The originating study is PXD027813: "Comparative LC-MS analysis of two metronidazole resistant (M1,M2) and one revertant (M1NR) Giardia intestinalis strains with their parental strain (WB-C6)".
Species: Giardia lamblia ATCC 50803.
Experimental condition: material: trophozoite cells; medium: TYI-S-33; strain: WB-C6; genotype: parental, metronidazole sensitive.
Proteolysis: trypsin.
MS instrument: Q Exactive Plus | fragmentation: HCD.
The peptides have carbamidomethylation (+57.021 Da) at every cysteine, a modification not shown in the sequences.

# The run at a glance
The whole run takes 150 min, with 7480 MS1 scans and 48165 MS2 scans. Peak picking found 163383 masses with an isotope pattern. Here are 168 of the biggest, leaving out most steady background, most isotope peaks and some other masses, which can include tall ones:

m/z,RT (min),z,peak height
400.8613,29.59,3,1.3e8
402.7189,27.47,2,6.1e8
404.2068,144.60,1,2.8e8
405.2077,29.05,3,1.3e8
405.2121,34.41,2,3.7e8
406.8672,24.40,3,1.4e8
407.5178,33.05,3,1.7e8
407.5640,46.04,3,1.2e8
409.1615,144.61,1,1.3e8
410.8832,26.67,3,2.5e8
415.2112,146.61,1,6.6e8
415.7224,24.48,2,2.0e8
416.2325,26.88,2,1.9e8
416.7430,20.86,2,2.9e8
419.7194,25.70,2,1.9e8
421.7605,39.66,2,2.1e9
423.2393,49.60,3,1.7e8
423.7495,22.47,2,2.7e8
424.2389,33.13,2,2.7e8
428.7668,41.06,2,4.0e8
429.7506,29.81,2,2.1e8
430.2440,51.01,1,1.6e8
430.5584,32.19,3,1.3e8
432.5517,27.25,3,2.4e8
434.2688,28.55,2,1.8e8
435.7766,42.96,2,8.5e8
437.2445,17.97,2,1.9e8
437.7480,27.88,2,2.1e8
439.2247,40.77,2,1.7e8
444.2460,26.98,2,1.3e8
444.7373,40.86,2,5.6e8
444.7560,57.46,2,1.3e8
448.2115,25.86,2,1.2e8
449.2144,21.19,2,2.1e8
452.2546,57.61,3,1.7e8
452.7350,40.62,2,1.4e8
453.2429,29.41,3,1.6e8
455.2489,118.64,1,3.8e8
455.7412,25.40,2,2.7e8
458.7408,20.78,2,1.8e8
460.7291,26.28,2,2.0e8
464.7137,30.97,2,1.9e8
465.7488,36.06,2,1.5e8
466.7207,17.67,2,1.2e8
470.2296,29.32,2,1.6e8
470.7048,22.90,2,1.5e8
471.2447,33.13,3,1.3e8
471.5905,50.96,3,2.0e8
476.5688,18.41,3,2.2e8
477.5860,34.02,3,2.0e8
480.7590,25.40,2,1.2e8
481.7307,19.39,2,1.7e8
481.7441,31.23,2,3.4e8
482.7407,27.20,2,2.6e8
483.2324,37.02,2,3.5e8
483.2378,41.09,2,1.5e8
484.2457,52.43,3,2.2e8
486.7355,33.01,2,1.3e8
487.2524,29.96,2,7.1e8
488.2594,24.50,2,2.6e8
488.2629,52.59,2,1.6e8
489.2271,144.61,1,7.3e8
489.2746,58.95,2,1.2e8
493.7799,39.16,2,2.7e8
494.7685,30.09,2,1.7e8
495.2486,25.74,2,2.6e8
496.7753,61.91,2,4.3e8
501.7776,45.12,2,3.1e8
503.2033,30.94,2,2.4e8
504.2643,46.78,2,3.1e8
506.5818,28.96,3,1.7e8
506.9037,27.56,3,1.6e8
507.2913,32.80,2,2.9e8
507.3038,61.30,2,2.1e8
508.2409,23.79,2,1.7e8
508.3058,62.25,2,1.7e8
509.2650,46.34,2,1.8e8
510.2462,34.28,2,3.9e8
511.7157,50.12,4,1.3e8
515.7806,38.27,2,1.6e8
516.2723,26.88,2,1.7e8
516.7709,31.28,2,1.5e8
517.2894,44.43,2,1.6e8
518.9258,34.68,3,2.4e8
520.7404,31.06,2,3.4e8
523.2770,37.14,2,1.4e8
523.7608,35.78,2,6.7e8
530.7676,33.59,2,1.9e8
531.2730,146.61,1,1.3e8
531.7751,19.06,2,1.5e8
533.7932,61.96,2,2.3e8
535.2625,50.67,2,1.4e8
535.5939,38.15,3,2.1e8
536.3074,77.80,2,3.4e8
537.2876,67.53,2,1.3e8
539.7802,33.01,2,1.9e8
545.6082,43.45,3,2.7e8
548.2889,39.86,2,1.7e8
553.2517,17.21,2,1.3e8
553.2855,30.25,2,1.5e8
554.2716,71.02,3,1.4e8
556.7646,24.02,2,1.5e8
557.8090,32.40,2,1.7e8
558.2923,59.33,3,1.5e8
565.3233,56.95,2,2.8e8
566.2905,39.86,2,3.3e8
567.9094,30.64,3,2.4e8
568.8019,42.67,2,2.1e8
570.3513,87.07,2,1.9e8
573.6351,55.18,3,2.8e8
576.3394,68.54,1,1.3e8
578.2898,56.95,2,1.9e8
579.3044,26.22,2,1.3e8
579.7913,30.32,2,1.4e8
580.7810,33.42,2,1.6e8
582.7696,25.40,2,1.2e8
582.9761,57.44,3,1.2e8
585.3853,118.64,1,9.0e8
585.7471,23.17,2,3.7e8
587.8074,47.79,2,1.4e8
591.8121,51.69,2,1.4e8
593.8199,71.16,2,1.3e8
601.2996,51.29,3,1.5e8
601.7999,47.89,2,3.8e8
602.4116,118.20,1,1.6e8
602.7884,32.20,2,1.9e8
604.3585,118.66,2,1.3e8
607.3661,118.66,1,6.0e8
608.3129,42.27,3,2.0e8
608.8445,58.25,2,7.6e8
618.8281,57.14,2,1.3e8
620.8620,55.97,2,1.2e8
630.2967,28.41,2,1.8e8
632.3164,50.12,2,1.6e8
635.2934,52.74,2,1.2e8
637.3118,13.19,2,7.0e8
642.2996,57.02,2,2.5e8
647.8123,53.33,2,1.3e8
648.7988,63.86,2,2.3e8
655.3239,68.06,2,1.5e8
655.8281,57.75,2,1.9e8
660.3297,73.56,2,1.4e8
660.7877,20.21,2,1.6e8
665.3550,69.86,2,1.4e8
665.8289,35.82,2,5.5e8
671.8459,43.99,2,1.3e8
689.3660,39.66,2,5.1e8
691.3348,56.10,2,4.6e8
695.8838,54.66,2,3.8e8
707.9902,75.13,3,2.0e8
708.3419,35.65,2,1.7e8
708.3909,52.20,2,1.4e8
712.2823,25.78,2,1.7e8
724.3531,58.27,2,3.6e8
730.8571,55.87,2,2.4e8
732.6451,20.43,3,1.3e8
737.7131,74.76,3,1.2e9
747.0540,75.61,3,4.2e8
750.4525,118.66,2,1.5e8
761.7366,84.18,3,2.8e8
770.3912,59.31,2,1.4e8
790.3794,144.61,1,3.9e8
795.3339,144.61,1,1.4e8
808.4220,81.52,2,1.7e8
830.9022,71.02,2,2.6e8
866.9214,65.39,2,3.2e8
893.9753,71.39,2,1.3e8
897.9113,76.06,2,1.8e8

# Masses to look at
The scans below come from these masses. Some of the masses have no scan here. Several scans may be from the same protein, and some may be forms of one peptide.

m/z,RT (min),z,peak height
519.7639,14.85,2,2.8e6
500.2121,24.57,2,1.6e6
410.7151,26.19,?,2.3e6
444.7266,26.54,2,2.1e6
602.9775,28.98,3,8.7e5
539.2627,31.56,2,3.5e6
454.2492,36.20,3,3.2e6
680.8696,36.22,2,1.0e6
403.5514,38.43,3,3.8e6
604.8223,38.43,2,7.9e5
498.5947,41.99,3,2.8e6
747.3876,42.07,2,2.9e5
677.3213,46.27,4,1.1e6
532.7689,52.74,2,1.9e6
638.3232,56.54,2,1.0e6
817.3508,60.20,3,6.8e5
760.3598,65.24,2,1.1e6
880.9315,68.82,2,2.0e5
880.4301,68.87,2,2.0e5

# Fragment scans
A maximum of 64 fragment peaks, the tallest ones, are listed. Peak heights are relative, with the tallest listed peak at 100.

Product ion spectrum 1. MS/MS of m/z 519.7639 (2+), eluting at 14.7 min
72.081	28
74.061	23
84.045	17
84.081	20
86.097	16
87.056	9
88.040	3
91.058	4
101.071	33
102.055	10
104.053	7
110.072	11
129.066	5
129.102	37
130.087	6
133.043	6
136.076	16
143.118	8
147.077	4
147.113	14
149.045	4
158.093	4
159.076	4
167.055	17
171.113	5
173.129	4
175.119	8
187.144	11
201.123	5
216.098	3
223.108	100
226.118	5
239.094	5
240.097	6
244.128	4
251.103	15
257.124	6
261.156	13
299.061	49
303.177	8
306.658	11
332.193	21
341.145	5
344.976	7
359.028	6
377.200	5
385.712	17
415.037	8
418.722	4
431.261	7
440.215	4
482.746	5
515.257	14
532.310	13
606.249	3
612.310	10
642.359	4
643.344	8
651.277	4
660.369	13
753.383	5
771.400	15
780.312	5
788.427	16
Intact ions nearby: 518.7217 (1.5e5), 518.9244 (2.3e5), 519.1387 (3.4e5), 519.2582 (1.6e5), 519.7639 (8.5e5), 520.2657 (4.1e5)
Sequences that fit:
1) SYQQTVANK - secure
Source protein: Qa-SNARE 1 (GL50803_007309, E2RTQ4)
Peak labels:
147.113 y1 +K
261.156 y2 +N
332.193 y3 +A
431.261 y4 +V
532.310 y5 +T
660.369 y6 +Q
788.427 y7 +Q
251.103 b2 +SY
129.102 y1-H2O
130.087 y1-NH3
244.128 y2-NH3
642.359 y6-H2O
643.344 y6-NH3
771.400 y7-NH3
385.712 y7-H2O++
223.108 a2
143.118 internal VA-CO
171.113 internal VA
173.129 internal TV-CO
201.123 internal TV
257.124 internal QQ
72.081 imm V
74.061 imm T
84.045 imm Q-NH3
84.081 imm K-NH3
87.056 imm N
101.071 imm Q
136.076 imm Y

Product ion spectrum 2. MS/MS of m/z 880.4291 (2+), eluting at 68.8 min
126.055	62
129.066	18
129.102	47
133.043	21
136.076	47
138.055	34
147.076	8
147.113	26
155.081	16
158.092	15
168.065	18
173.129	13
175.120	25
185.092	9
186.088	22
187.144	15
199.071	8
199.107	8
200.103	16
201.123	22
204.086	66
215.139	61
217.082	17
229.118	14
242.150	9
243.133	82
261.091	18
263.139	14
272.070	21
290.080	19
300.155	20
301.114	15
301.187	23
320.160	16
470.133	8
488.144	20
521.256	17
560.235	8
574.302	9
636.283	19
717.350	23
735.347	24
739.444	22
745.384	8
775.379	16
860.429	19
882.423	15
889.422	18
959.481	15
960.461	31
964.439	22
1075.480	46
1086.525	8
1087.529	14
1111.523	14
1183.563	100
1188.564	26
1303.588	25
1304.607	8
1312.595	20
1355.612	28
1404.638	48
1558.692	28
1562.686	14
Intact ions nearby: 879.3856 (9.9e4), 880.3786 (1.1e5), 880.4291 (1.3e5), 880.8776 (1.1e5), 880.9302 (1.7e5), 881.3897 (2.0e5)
Sequences that fit:
1) ELITDLDANNSCIGPK - secure
Source protein: Uncharacterized protein (GL50803_008623, A8BY66)
Peak labels:
147.113 y1 +K
301.187 y3 +GP
574.302 y5 +CI
775.379 y7 +NS
889.422 y8 +N
960.461 y9 +A
1075.480 y10 +D
1188.564 y11 +L
1303.588 y12 +D
1404.638 y13 +T
243.133 b2 +EL
129.102 y1-H2O
215.139 a2
300.155 internal LDA
301.114 internal DAN
133.043 imm C(cam)

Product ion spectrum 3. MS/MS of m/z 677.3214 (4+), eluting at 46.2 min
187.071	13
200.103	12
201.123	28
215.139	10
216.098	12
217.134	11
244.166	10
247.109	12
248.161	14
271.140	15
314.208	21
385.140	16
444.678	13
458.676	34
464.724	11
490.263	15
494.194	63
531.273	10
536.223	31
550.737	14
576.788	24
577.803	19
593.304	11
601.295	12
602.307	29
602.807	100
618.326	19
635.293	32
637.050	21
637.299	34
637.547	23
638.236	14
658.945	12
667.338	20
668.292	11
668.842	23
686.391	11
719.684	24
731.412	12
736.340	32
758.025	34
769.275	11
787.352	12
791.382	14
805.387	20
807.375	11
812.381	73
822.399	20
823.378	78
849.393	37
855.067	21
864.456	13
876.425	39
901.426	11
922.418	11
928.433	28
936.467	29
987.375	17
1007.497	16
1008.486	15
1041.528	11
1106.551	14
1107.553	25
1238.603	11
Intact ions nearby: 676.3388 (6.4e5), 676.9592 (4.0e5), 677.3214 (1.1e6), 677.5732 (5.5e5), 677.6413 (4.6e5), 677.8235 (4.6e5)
Sequences that fit:
1) AAQYDAQRPAGEAENEKAEEQMLR picked at isotope +1 - probable
Source protein: Qa-SNARE 1 (GL50803_007309, E2RTQ4)
Peak labels:
805.387 y6
876.425 y7 +A
901.426 y16++
719.684 y19+++ +AQR
758.025 y20+++ +D
812.381 y21+++ +Y
855.067 y22+++ +Q
271.140 b3 +AAQ

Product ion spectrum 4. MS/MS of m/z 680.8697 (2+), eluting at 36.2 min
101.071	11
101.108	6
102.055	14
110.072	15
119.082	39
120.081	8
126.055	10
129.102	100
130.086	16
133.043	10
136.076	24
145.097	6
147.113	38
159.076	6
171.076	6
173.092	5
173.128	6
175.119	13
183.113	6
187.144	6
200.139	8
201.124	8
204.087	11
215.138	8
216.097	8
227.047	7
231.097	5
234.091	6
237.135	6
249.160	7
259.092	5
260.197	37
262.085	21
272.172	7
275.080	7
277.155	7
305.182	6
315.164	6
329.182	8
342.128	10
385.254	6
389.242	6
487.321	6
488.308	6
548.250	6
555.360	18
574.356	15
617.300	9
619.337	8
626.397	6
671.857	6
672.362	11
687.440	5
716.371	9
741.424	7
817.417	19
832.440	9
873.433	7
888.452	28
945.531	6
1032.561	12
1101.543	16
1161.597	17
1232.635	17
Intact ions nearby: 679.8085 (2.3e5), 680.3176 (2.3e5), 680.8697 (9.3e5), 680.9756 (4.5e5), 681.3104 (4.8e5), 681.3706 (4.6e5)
Sequences that fit:
1) KAESINTEVELK - secure
Source protein: Qa-SNARE 1 (GL50803_007309, E2RTQ4)
Peak labels:
147.113 y1 +K
260.197 y2 +L
389.242 y3 +E
488.308 y4 +V
832.440 y7 +NTE
945.531 y8 +I
1032.561 y9 +S
1161.597 y10 +E
1232.635 y11 +A
200.139 b2 +KA
329.182 b3 +E
873.433 b8
1101.543 b10 +VE
129.102 y1-H2O
130.086 y1-NH3
183.113 b2-NH3
101.108 a1
671.857 parent-H2O++
672.362 parent-NH3++
315.164 internal SIN
102.055 imm E

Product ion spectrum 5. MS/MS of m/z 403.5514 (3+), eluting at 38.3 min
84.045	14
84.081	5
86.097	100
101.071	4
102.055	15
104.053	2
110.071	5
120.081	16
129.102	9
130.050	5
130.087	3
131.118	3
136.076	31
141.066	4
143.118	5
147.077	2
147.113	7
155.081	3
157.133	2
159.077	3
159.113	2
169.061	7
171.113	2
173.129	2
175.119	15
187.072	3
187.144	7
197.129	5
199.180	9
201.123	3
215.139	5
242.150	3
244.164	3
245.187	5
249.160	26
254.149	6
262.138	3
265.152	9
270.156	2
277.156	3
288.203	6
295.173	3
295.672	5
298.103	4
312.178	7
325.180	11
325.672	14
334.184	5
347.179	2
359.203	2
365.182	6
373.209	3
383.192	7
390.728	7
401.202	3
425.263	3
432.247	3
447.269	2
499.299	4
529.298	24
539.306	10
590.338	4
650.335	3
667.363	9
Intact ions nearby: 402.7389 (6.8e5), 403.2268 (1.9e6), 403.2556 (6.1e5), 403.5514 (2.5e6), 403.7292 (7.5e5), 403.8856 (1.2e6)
Sequences that fit:
1) EGELIQNIHR - secure
Source protein: Qa-SNARE 1 (GL50803_007309, E2RTQ4)
Peak labels:
175.119 y1 +R
312.178 y2 +H
425.263 y3 +I
539.306 y4 +N
270.156 y4++
667.363 y5 +Q
334.184 y5++
390.728 y6++ +I
447.269 y7++ +L
187.072 b2 +EG
650.335 y5-NH3
325.672 y5-NH3++
169.061 b2-H2O
298.103 b3-H2O
102.055 a1
159.077 a2
242.150 internal IQ
84.045 imm E-H2O
86.097 imm L/I
101.071 imm Q
110.071 imm H

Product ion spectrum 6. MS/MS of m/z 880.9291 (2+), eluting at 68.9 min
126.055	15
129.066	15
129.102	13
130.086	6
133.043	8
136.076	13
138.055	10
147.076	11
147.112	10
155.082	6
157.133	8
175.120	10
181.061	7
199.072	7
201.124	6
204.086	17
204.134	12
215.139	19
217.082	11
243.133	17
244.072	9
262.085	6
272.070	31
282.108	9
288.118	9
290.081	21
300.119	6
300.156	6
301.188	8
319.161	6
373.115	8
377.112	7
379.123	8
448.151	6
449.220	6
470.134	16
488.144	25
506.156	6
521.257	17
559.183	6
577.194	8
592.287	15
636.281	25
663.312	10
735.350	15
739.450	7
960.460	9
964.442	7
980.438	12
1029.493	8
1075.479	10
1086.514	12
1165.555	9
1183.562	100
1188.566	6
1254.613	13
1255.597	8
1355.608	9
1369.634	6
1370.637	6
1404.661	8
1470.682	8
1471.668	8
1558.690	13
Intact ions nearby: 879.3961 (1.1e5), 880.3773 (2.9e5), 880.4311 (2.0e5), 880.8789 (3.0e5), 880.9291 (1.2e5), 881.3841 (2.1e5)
Sequences that fit:
1) ELITDLDANNSCIGPK picked at isotope +1 - probable
Source protein: Uncharacterized protein (GL50803_008623, A8BY66)
Peak labels:
147.112 y1 +K
301.188 y3 +GP
960.460 y9
1075.479 y10 +D
1188.566 y11 +L
1404.661 y13 +TD
243.133 b2 +EL
129.102 y1-H2O
130.086 y1-NH3
215.139 a2
133.043 imm C(cam)

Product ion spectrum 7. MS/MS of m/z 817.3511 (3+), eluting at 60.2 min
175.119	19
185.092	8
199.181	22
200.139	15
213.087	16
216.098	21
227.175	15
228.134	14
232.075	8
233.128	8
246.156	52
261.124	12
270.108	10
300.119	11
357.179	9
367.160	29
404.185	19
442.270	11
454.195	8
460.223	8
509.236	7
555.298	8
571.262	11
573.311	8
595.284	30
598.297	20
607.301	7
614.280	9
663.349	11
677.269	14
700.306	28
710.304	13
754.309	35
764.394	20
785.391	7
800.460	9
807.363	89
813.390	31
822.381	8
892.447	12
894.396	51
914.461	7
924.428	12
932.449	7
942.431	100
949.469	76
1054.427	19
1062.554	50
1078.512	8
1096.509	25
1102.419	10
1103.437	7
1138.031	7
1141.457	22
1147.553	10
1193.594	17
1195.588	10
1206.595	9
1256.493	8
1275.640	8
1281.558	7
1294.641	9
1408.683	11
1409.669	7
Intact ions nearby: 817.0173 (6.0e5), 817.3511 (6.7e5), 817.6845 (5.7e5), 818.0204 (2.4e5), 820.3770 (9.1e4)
Sequences that fit:
1) ASAGFHEIEPGPDSCSPDSFDAR picked at isotope +1 - secure
Source protein: Coiled-coil protein (GL50803_0017574, A8BAA6)
Peak labels:
175.119 y1 +R
246.156 y2 +A
595.284 y5 +SFD
710.304 y6 +D
807.363 y7 +P
404.185 y7++
894.396 y8 +S
1054.427 y9 +C
1141.457 y10 +S
1256.493 y11 +D
677.269 y12++ +P
754.309 y14++ +PG
571.262 b6
700.306 b7 +E
813.390 b8 +I
942.431 b9 +E
1096.509 b11 +PG
924.428 b9-H2O
785.391 a8
185.092 internal SP
213.087 internal PD
216.098 internal SAG
270.108 internal GPD
300.119 internal PDS
367.160 internal PGPD
454.195 internal PGPDS
509.236 internal HEIE

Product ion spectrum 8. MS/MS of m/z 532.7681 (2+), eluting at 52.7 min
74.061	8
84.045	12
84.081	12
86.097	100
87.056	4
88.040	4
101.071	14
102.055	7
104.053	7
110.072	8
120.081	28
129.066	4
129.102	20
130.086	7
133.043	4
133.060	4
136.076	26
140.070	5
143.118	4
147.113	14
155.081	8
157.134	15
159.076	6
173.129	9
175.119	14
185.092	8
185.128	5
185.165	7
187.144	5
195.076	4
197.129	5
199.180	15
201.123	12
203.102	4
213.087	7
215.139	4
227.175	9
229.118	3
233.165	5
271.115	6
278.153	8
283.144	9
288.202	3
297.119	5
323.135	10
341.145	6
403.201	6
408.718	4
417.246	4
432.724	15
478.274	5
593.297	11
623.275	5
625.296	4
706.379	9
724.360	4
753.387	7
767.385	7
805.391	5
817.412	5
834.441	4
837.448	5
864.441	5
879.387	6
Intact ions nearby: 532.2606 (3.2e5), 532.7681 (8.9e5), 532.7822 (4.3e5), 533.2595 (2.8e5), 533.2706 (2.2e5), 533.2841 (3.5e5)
Sequences that fit:
1) ETQLDSIMK - probable
Source protein: Qa-SNARE 1 (GL50803_007309, E2RTQ4)
Peak labels:
147.113 y1 +K
278.153 y2 +M
478.274 y4 +SI
593.297 y5 +D
706.379 y6 +L
834.441 y7 +Q
129.102 y1-H2O
130.086 y1-NH3
817.412 y7-NH3
408.718 y7-H2O++
213.087 b2-H2O
341.145 b3-H2O
102.055 a1
203.102 a2
74.061 imm T
84.045 imm E-H2O
84.081 imm K-NH3
86.097 imm L/I
88.040 imm D
101.071 imm Q
104.053 imm M

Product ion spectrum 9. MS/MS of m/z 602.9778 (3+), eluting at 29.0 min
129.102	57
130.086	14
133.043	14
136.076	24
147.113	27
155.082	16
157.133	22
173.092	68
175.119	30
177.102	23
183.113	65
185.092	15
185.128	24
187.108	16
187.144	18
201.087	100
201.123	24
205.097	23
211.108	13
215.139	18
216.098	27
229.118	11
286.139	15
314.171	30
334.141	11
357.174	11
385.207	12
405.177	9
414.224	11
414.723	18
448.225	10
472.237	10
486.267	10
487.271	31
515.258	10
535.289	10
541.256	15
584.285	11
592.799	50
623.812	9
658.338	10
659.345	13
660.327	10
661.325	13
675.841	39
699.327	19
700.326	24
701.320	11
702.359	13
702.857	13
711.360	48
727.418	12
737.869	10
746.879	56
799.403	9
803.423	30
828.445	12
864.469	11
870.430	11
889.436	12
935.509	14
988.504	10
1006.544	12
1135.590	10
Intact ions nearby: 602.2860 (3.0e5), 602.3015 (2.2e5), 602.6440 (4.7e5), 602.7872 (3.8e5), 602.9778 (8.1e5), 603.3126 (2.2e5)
Sequences that fit:
1) AELAASQEAAHTHAASLK picked at isotope +1 - secure
Source protein: Coiled-coil protein (GL50803_0017574, A8BAA6)
Peak labels:
147.113 y1 +K
864.469 y8
935.509 y9 +A
1006.544 y10 +A
1135.590 y11 +E
675.841 y13++ +SQ
711.360 y14++ +A
746.879 y15++ +A
803.423 y16++ +L
201.087 b2 +AE
314.171 b3 +L
385.207 b4 +A
129.102 y1-H2O
130.086 y1-NH3
201.123 y4-NH3++
623.812 y12-NH3++
702.359 y14-H2O++
737.869 y15-H2O++
173.092 a2
157.133 internal LA-CO
185.128 internal LA
216.098 internal SQ
702.857 y14-H2O++ isotope

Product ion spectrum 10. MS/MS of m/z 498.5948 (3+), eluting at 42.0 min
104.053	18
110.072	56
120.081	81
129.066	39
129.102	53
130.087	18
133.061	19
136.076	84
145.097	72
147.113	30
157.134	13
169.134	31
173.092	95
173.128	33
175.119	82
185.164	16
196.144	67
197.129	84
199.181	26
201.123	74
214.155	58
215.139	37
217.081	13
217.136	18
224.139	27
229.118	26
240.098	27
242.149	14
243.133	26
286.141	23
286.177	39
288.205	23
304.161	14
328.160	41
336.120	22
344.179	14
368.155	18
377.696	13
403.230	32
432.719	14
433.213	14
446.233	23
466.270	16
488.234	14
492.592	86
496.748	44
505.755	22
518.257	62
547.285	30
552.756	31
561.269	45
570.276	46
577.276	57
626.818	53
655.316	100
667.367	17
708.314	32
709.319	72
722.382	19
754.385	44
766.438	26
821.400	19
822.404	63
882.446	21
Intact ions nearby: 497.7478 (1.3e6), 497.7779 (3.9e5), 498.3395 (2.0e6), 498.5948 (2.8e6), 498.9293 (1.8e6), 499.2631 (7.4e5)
Sequences that fit:
1) QILEQQVHDVER - secure
Source protein: Coiled-coil protein (GL50803_0017574, A8BAA6)
Peak labels:
175.119 y1 +R
304.161 y2 +E
403.230 y3 +V
518.257 y4 +D
655.316 y5 +H
328.160 y5++
754.385 y6 +V
377.696 y6++
882.446 y7 +Q
505.755 y8++ +Q
570.276 y9++ +E
626.818 y10++ +L
242.149 b2 +QI
432.719 y7-H2O++
433.213 y7-NH3++
496.748 y8-H2O++
561.269 y9-H2O++
224.139 b2-H2O
466.270 b4-H2O
722.382 b6-H2O
214.155 a2
492.592 parent-H2O+++
110.072 imm H
Another precursor seems to contribute: TALMMAAER [z=2] - b2 173.092, b3 286.177, y4 446.233, y5 577.276, y6 708.314, y7 821.400

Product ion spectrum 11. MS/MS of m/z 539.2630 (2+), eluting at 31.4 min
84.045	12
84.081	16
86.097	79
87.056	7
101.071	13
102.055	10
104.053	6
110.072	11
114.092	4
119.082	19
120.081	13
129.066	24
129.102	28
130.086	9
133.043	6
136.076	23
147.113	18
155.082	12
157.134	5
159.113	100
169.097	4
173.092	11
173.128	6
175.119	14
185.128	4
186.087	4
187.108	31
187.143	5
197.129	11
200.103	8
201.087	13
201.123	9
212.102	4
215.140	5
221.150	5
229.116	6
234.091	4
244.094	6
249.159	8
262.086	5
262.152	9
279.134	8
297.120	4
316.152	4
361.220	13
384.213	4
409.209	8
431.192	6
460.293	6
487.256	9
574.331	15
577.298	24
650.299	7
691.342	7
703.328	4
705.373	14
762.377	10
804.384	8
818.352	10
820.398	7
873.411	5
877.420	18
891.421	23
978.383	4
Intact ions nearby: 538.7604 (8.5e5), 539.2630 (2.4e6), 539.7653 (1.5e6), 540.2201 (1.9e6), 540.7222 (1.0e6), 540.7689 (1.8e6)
Sequences that fit:
1) SVEANPAFDK - secure
Source protein: Coiled-coil protein (GL50803_0017574, A8BAA6)
Peak labels:
147.113 y1 +K
409.209 y3 +FD
577.298 y5 +PA
691.342 y6 +N
762.377 y7 +A
891.421 y8 +E
187.108 b2 +SV
316.152 b3 +E
129.102 y1-H2O
130.086 y1-NH3
873.411 y8-H2O
169.097 b2-H2O
159.113 a2
431.192 internal PAFD
84.045 imm E-H2O
84.081 imm K-NH3
87.056 imm N
102.055 imm E
120.081 imm F

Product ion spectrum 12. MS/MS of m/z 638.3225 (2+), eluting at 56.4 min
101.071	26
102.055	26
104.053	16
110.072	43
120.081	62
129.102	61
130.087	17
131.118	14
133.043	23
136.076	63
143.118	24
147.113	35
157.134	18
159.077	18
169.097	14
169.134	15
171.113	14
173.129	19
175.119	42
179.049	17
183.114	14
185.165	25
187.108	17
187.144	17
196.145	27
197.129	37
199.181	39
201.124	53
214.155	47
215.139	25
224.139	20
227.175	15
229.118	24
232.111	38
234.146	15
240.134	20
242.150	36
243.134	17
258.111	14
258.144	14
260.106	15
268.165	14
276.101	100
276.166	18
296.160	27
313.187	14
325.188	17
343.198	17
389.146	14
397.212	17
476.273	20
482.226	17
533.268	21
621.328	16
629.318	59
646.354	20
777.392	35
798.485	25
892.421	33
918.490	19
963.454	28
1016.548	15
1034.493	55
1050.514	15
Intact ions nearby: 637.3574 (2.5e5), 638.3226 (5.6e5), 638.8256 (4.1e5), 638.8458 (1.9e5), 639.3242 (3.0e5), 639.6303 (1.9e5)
Sequences that fit:
1) QLAADMLQETR - secure
Source protein: Coiled-coil protein (GL50803_0017574, A8BAA6)
Peak labels:
175.119 y1 +R
276.166 y2 +T
533.268 y4 +QE
646.354 y5 +L
777.392 y6 +M
892.421 y7 +D
963.454 y8 +A
1034.493 y9 +A
242.150 b2 +QL
313.187 b3 +A
224.139 b2-H2O
296.160 b3-NH3
101.071 a1
214.155 a2
629.318 parent-H2O++
258.111 internal AAD
389.146 internal AADM
102.055 imm E
104.053 imm M

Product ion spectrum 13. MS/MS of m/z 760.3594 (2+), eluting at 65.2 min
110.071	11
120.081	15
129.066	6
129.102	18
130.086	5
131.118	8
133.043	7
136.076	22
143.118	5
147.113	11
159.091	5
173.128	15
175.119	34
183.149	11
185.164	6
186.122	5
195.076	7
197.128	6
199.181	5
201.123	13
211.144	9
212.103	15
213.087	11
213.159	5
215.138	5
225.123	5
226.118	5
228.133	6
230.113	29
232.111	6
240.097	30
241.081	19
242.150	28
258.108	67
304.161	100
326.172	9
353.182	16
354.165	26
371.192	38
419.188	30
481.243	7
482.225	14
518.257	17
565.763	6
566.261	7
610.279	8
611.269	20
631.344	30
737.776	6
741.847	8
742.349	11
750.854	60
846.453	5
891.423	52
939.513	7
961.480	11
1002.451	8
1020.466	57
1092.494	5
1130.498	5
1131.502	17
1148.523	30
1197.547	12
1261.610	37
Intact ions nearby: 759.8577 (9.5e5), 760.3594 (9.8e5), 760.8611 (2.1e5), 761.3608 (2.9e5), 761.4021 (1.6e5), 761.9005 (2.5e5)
Sequences that fit:
1) QELQEMELVDER picked at isotope +1 - secure
Source protein: Qa-SNARE 1 (GL50803_007309, E2RTQ4)
Peak labels:
175.119 y1 +R
304.161 y2 +E
419.188 y3 +D
518.257 y4 +V
631.344 y5 +L
891.423 y7 +ME
1020.466 y8 +E
1148.523 y9 +Q
1261.610 y10 +L
258.108 b2 +QE
371.192 b3 +L
1002.451 y8-H2O
1131.502 y9-NH3
565.763 y9-H2O++
240.097 b2-H2O
241.081 b2-NH3
353.182 b3-H2O
354.165 b3-NH3
481.243 b4-H2O
482.225 b4-NH3
610.279 b5-H2O
611.269 b5-NH3
1197.547 b10-H2O
230.113 a2
750.854 parent-H2O++
185.164 internal LV-CO
213.159 internal LV
242.150 internal LQ
566.261 y9-H2O++ isotope

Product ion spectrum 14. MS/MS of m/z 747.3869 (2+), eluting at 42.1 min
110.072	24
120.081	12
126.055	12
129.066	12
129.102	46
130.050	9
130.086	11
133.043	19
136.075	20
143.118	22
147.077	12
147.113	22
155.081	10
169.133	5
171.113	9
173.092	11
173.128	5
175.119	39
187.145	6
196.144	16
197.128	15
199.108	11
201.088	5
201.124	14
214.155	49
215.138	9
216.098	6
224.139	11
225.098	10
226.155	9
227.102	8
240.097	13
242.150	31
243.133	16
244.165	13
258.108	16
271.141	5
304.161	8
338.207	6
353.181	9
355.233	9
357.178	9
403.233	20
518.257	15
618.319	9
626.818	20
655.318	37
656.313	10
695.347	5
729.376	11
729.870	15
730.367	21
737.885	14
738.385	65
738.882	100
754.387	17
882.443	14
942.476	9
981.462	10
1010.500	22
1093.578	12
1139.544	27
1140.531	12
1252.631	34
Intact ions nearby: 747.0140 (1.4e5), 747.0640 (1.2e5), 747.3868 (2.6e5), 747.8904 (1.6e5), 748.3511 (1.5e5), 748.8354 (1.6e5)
The same neutral mass as scan 10, at another charge and at about the same time. Recurring here: scan 10's y1, y2, y3, y4, y5, y6, y7 and y10++.
Sequences that fit:
1) QILEQQVHDVER - secure
Source protein: Coiled-coil protein (GL50803_0017574, A8BAA6)
Peak labels:
175.119 y1 +R
304.161 y2 +E
403.233 y3 +V
518.257 y4 +D
655.318 y5 +H
754.387 y6 +V
882.443 y7 +Q
1010.500 y8 +Q
1139.544 y9 +E
1252.631 y10 +L
626.818 y10++
242.150 b2 +QI
355.233 b3 +L
224.139 b2-H2O
338.207 b3-NH3
214.155 a2
738.385 parent-H2O++
738.882 parent-NH3++
215.138 internal LE-CO
240.097 internal EQ-H2O
243.133 internal LE
258.108 internal EQ
110.072 imm H

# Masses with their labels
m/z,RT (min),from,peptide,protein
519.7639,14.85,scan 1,SYQQTVANK,Qa-SNARE 1 (E2RTQ4)
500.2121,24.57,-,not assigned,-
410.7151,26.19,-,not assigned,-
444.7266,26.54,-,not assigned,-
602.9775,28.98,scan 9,AELAASQEAAHTHAASLK picked at isotope +1,Coiled-coil protein (A8BAA6)
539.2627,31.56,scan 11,SVEANPAFDK,Coiled-coil protein (A8BAA6)
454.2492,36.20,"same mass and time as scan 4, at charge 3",KAESINTEVELK,Qa-SNARE 1 (E2RTQ4)
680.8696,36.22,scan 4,KAESINTEVELK,Qa-SNARE 1 (E2RTQ4)
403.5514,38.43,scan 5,EGELIQNIHR,Qa-SNARE 1 (E2RTQ4)
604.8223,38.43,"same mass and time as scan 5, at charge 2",EGELIQNIHR,Qa-SNARE 1 (E2RTQ4)
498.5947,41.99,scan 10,QILEQQVHDVER,Coiled-coil protein (A8BAA6)
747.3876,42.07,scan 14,QILEQQVHDVER,Coiled-coil protein (A8BAA6)
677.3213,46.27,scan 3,AAQYDAQRPAGEAENEKAEEQMLR picked at isotope +1,Qa-SNARE 1 (E2RTQ4)
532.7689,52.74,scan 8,ETQLDSIMK,Qa-SNARE 1 (E2RTQ4)
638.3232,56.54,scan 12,QLAADMLQETR,Coiled-coil protein (A8BAA6)
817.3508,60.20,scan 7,ASAGFHEIEPGPDSCSPDSFDAR picked at isotope +1,Coiled-coil protein (A8BAA6)
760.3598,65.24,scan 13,QELQEMELVDER picked at isotope +1,Qa-SNARE 1 (E2RTQ4)
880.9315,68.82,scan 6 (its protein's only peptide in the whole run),ELITDLDANNSCIGPK picked at isotope +1,Uncharacterized protein (A8BY66) (rests on one peptide)
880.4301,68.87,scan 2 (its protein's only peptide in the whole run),ELITDLDANNSCIGPK,Uncharacterized protein (A8BY66) (rests on one peptide)

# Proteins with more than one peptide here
- Scans 1, 3, 4, 5, 8 and 13: 6 peptides of Qa-SNARE 1 (GL50803_007309, E2RTQ4). These scans cover residues 69-80, 135-152 and 167-212 of its 293 residues.
- Scans 7, 9, 10, 11, 12 and 14: 5 peptides of Coiled-coil protein (GL50803_0017574, A8BAA6). These scans cover residues 109-118, 244-255, 433-450, 552-574 and 601-611 of its 629 residues.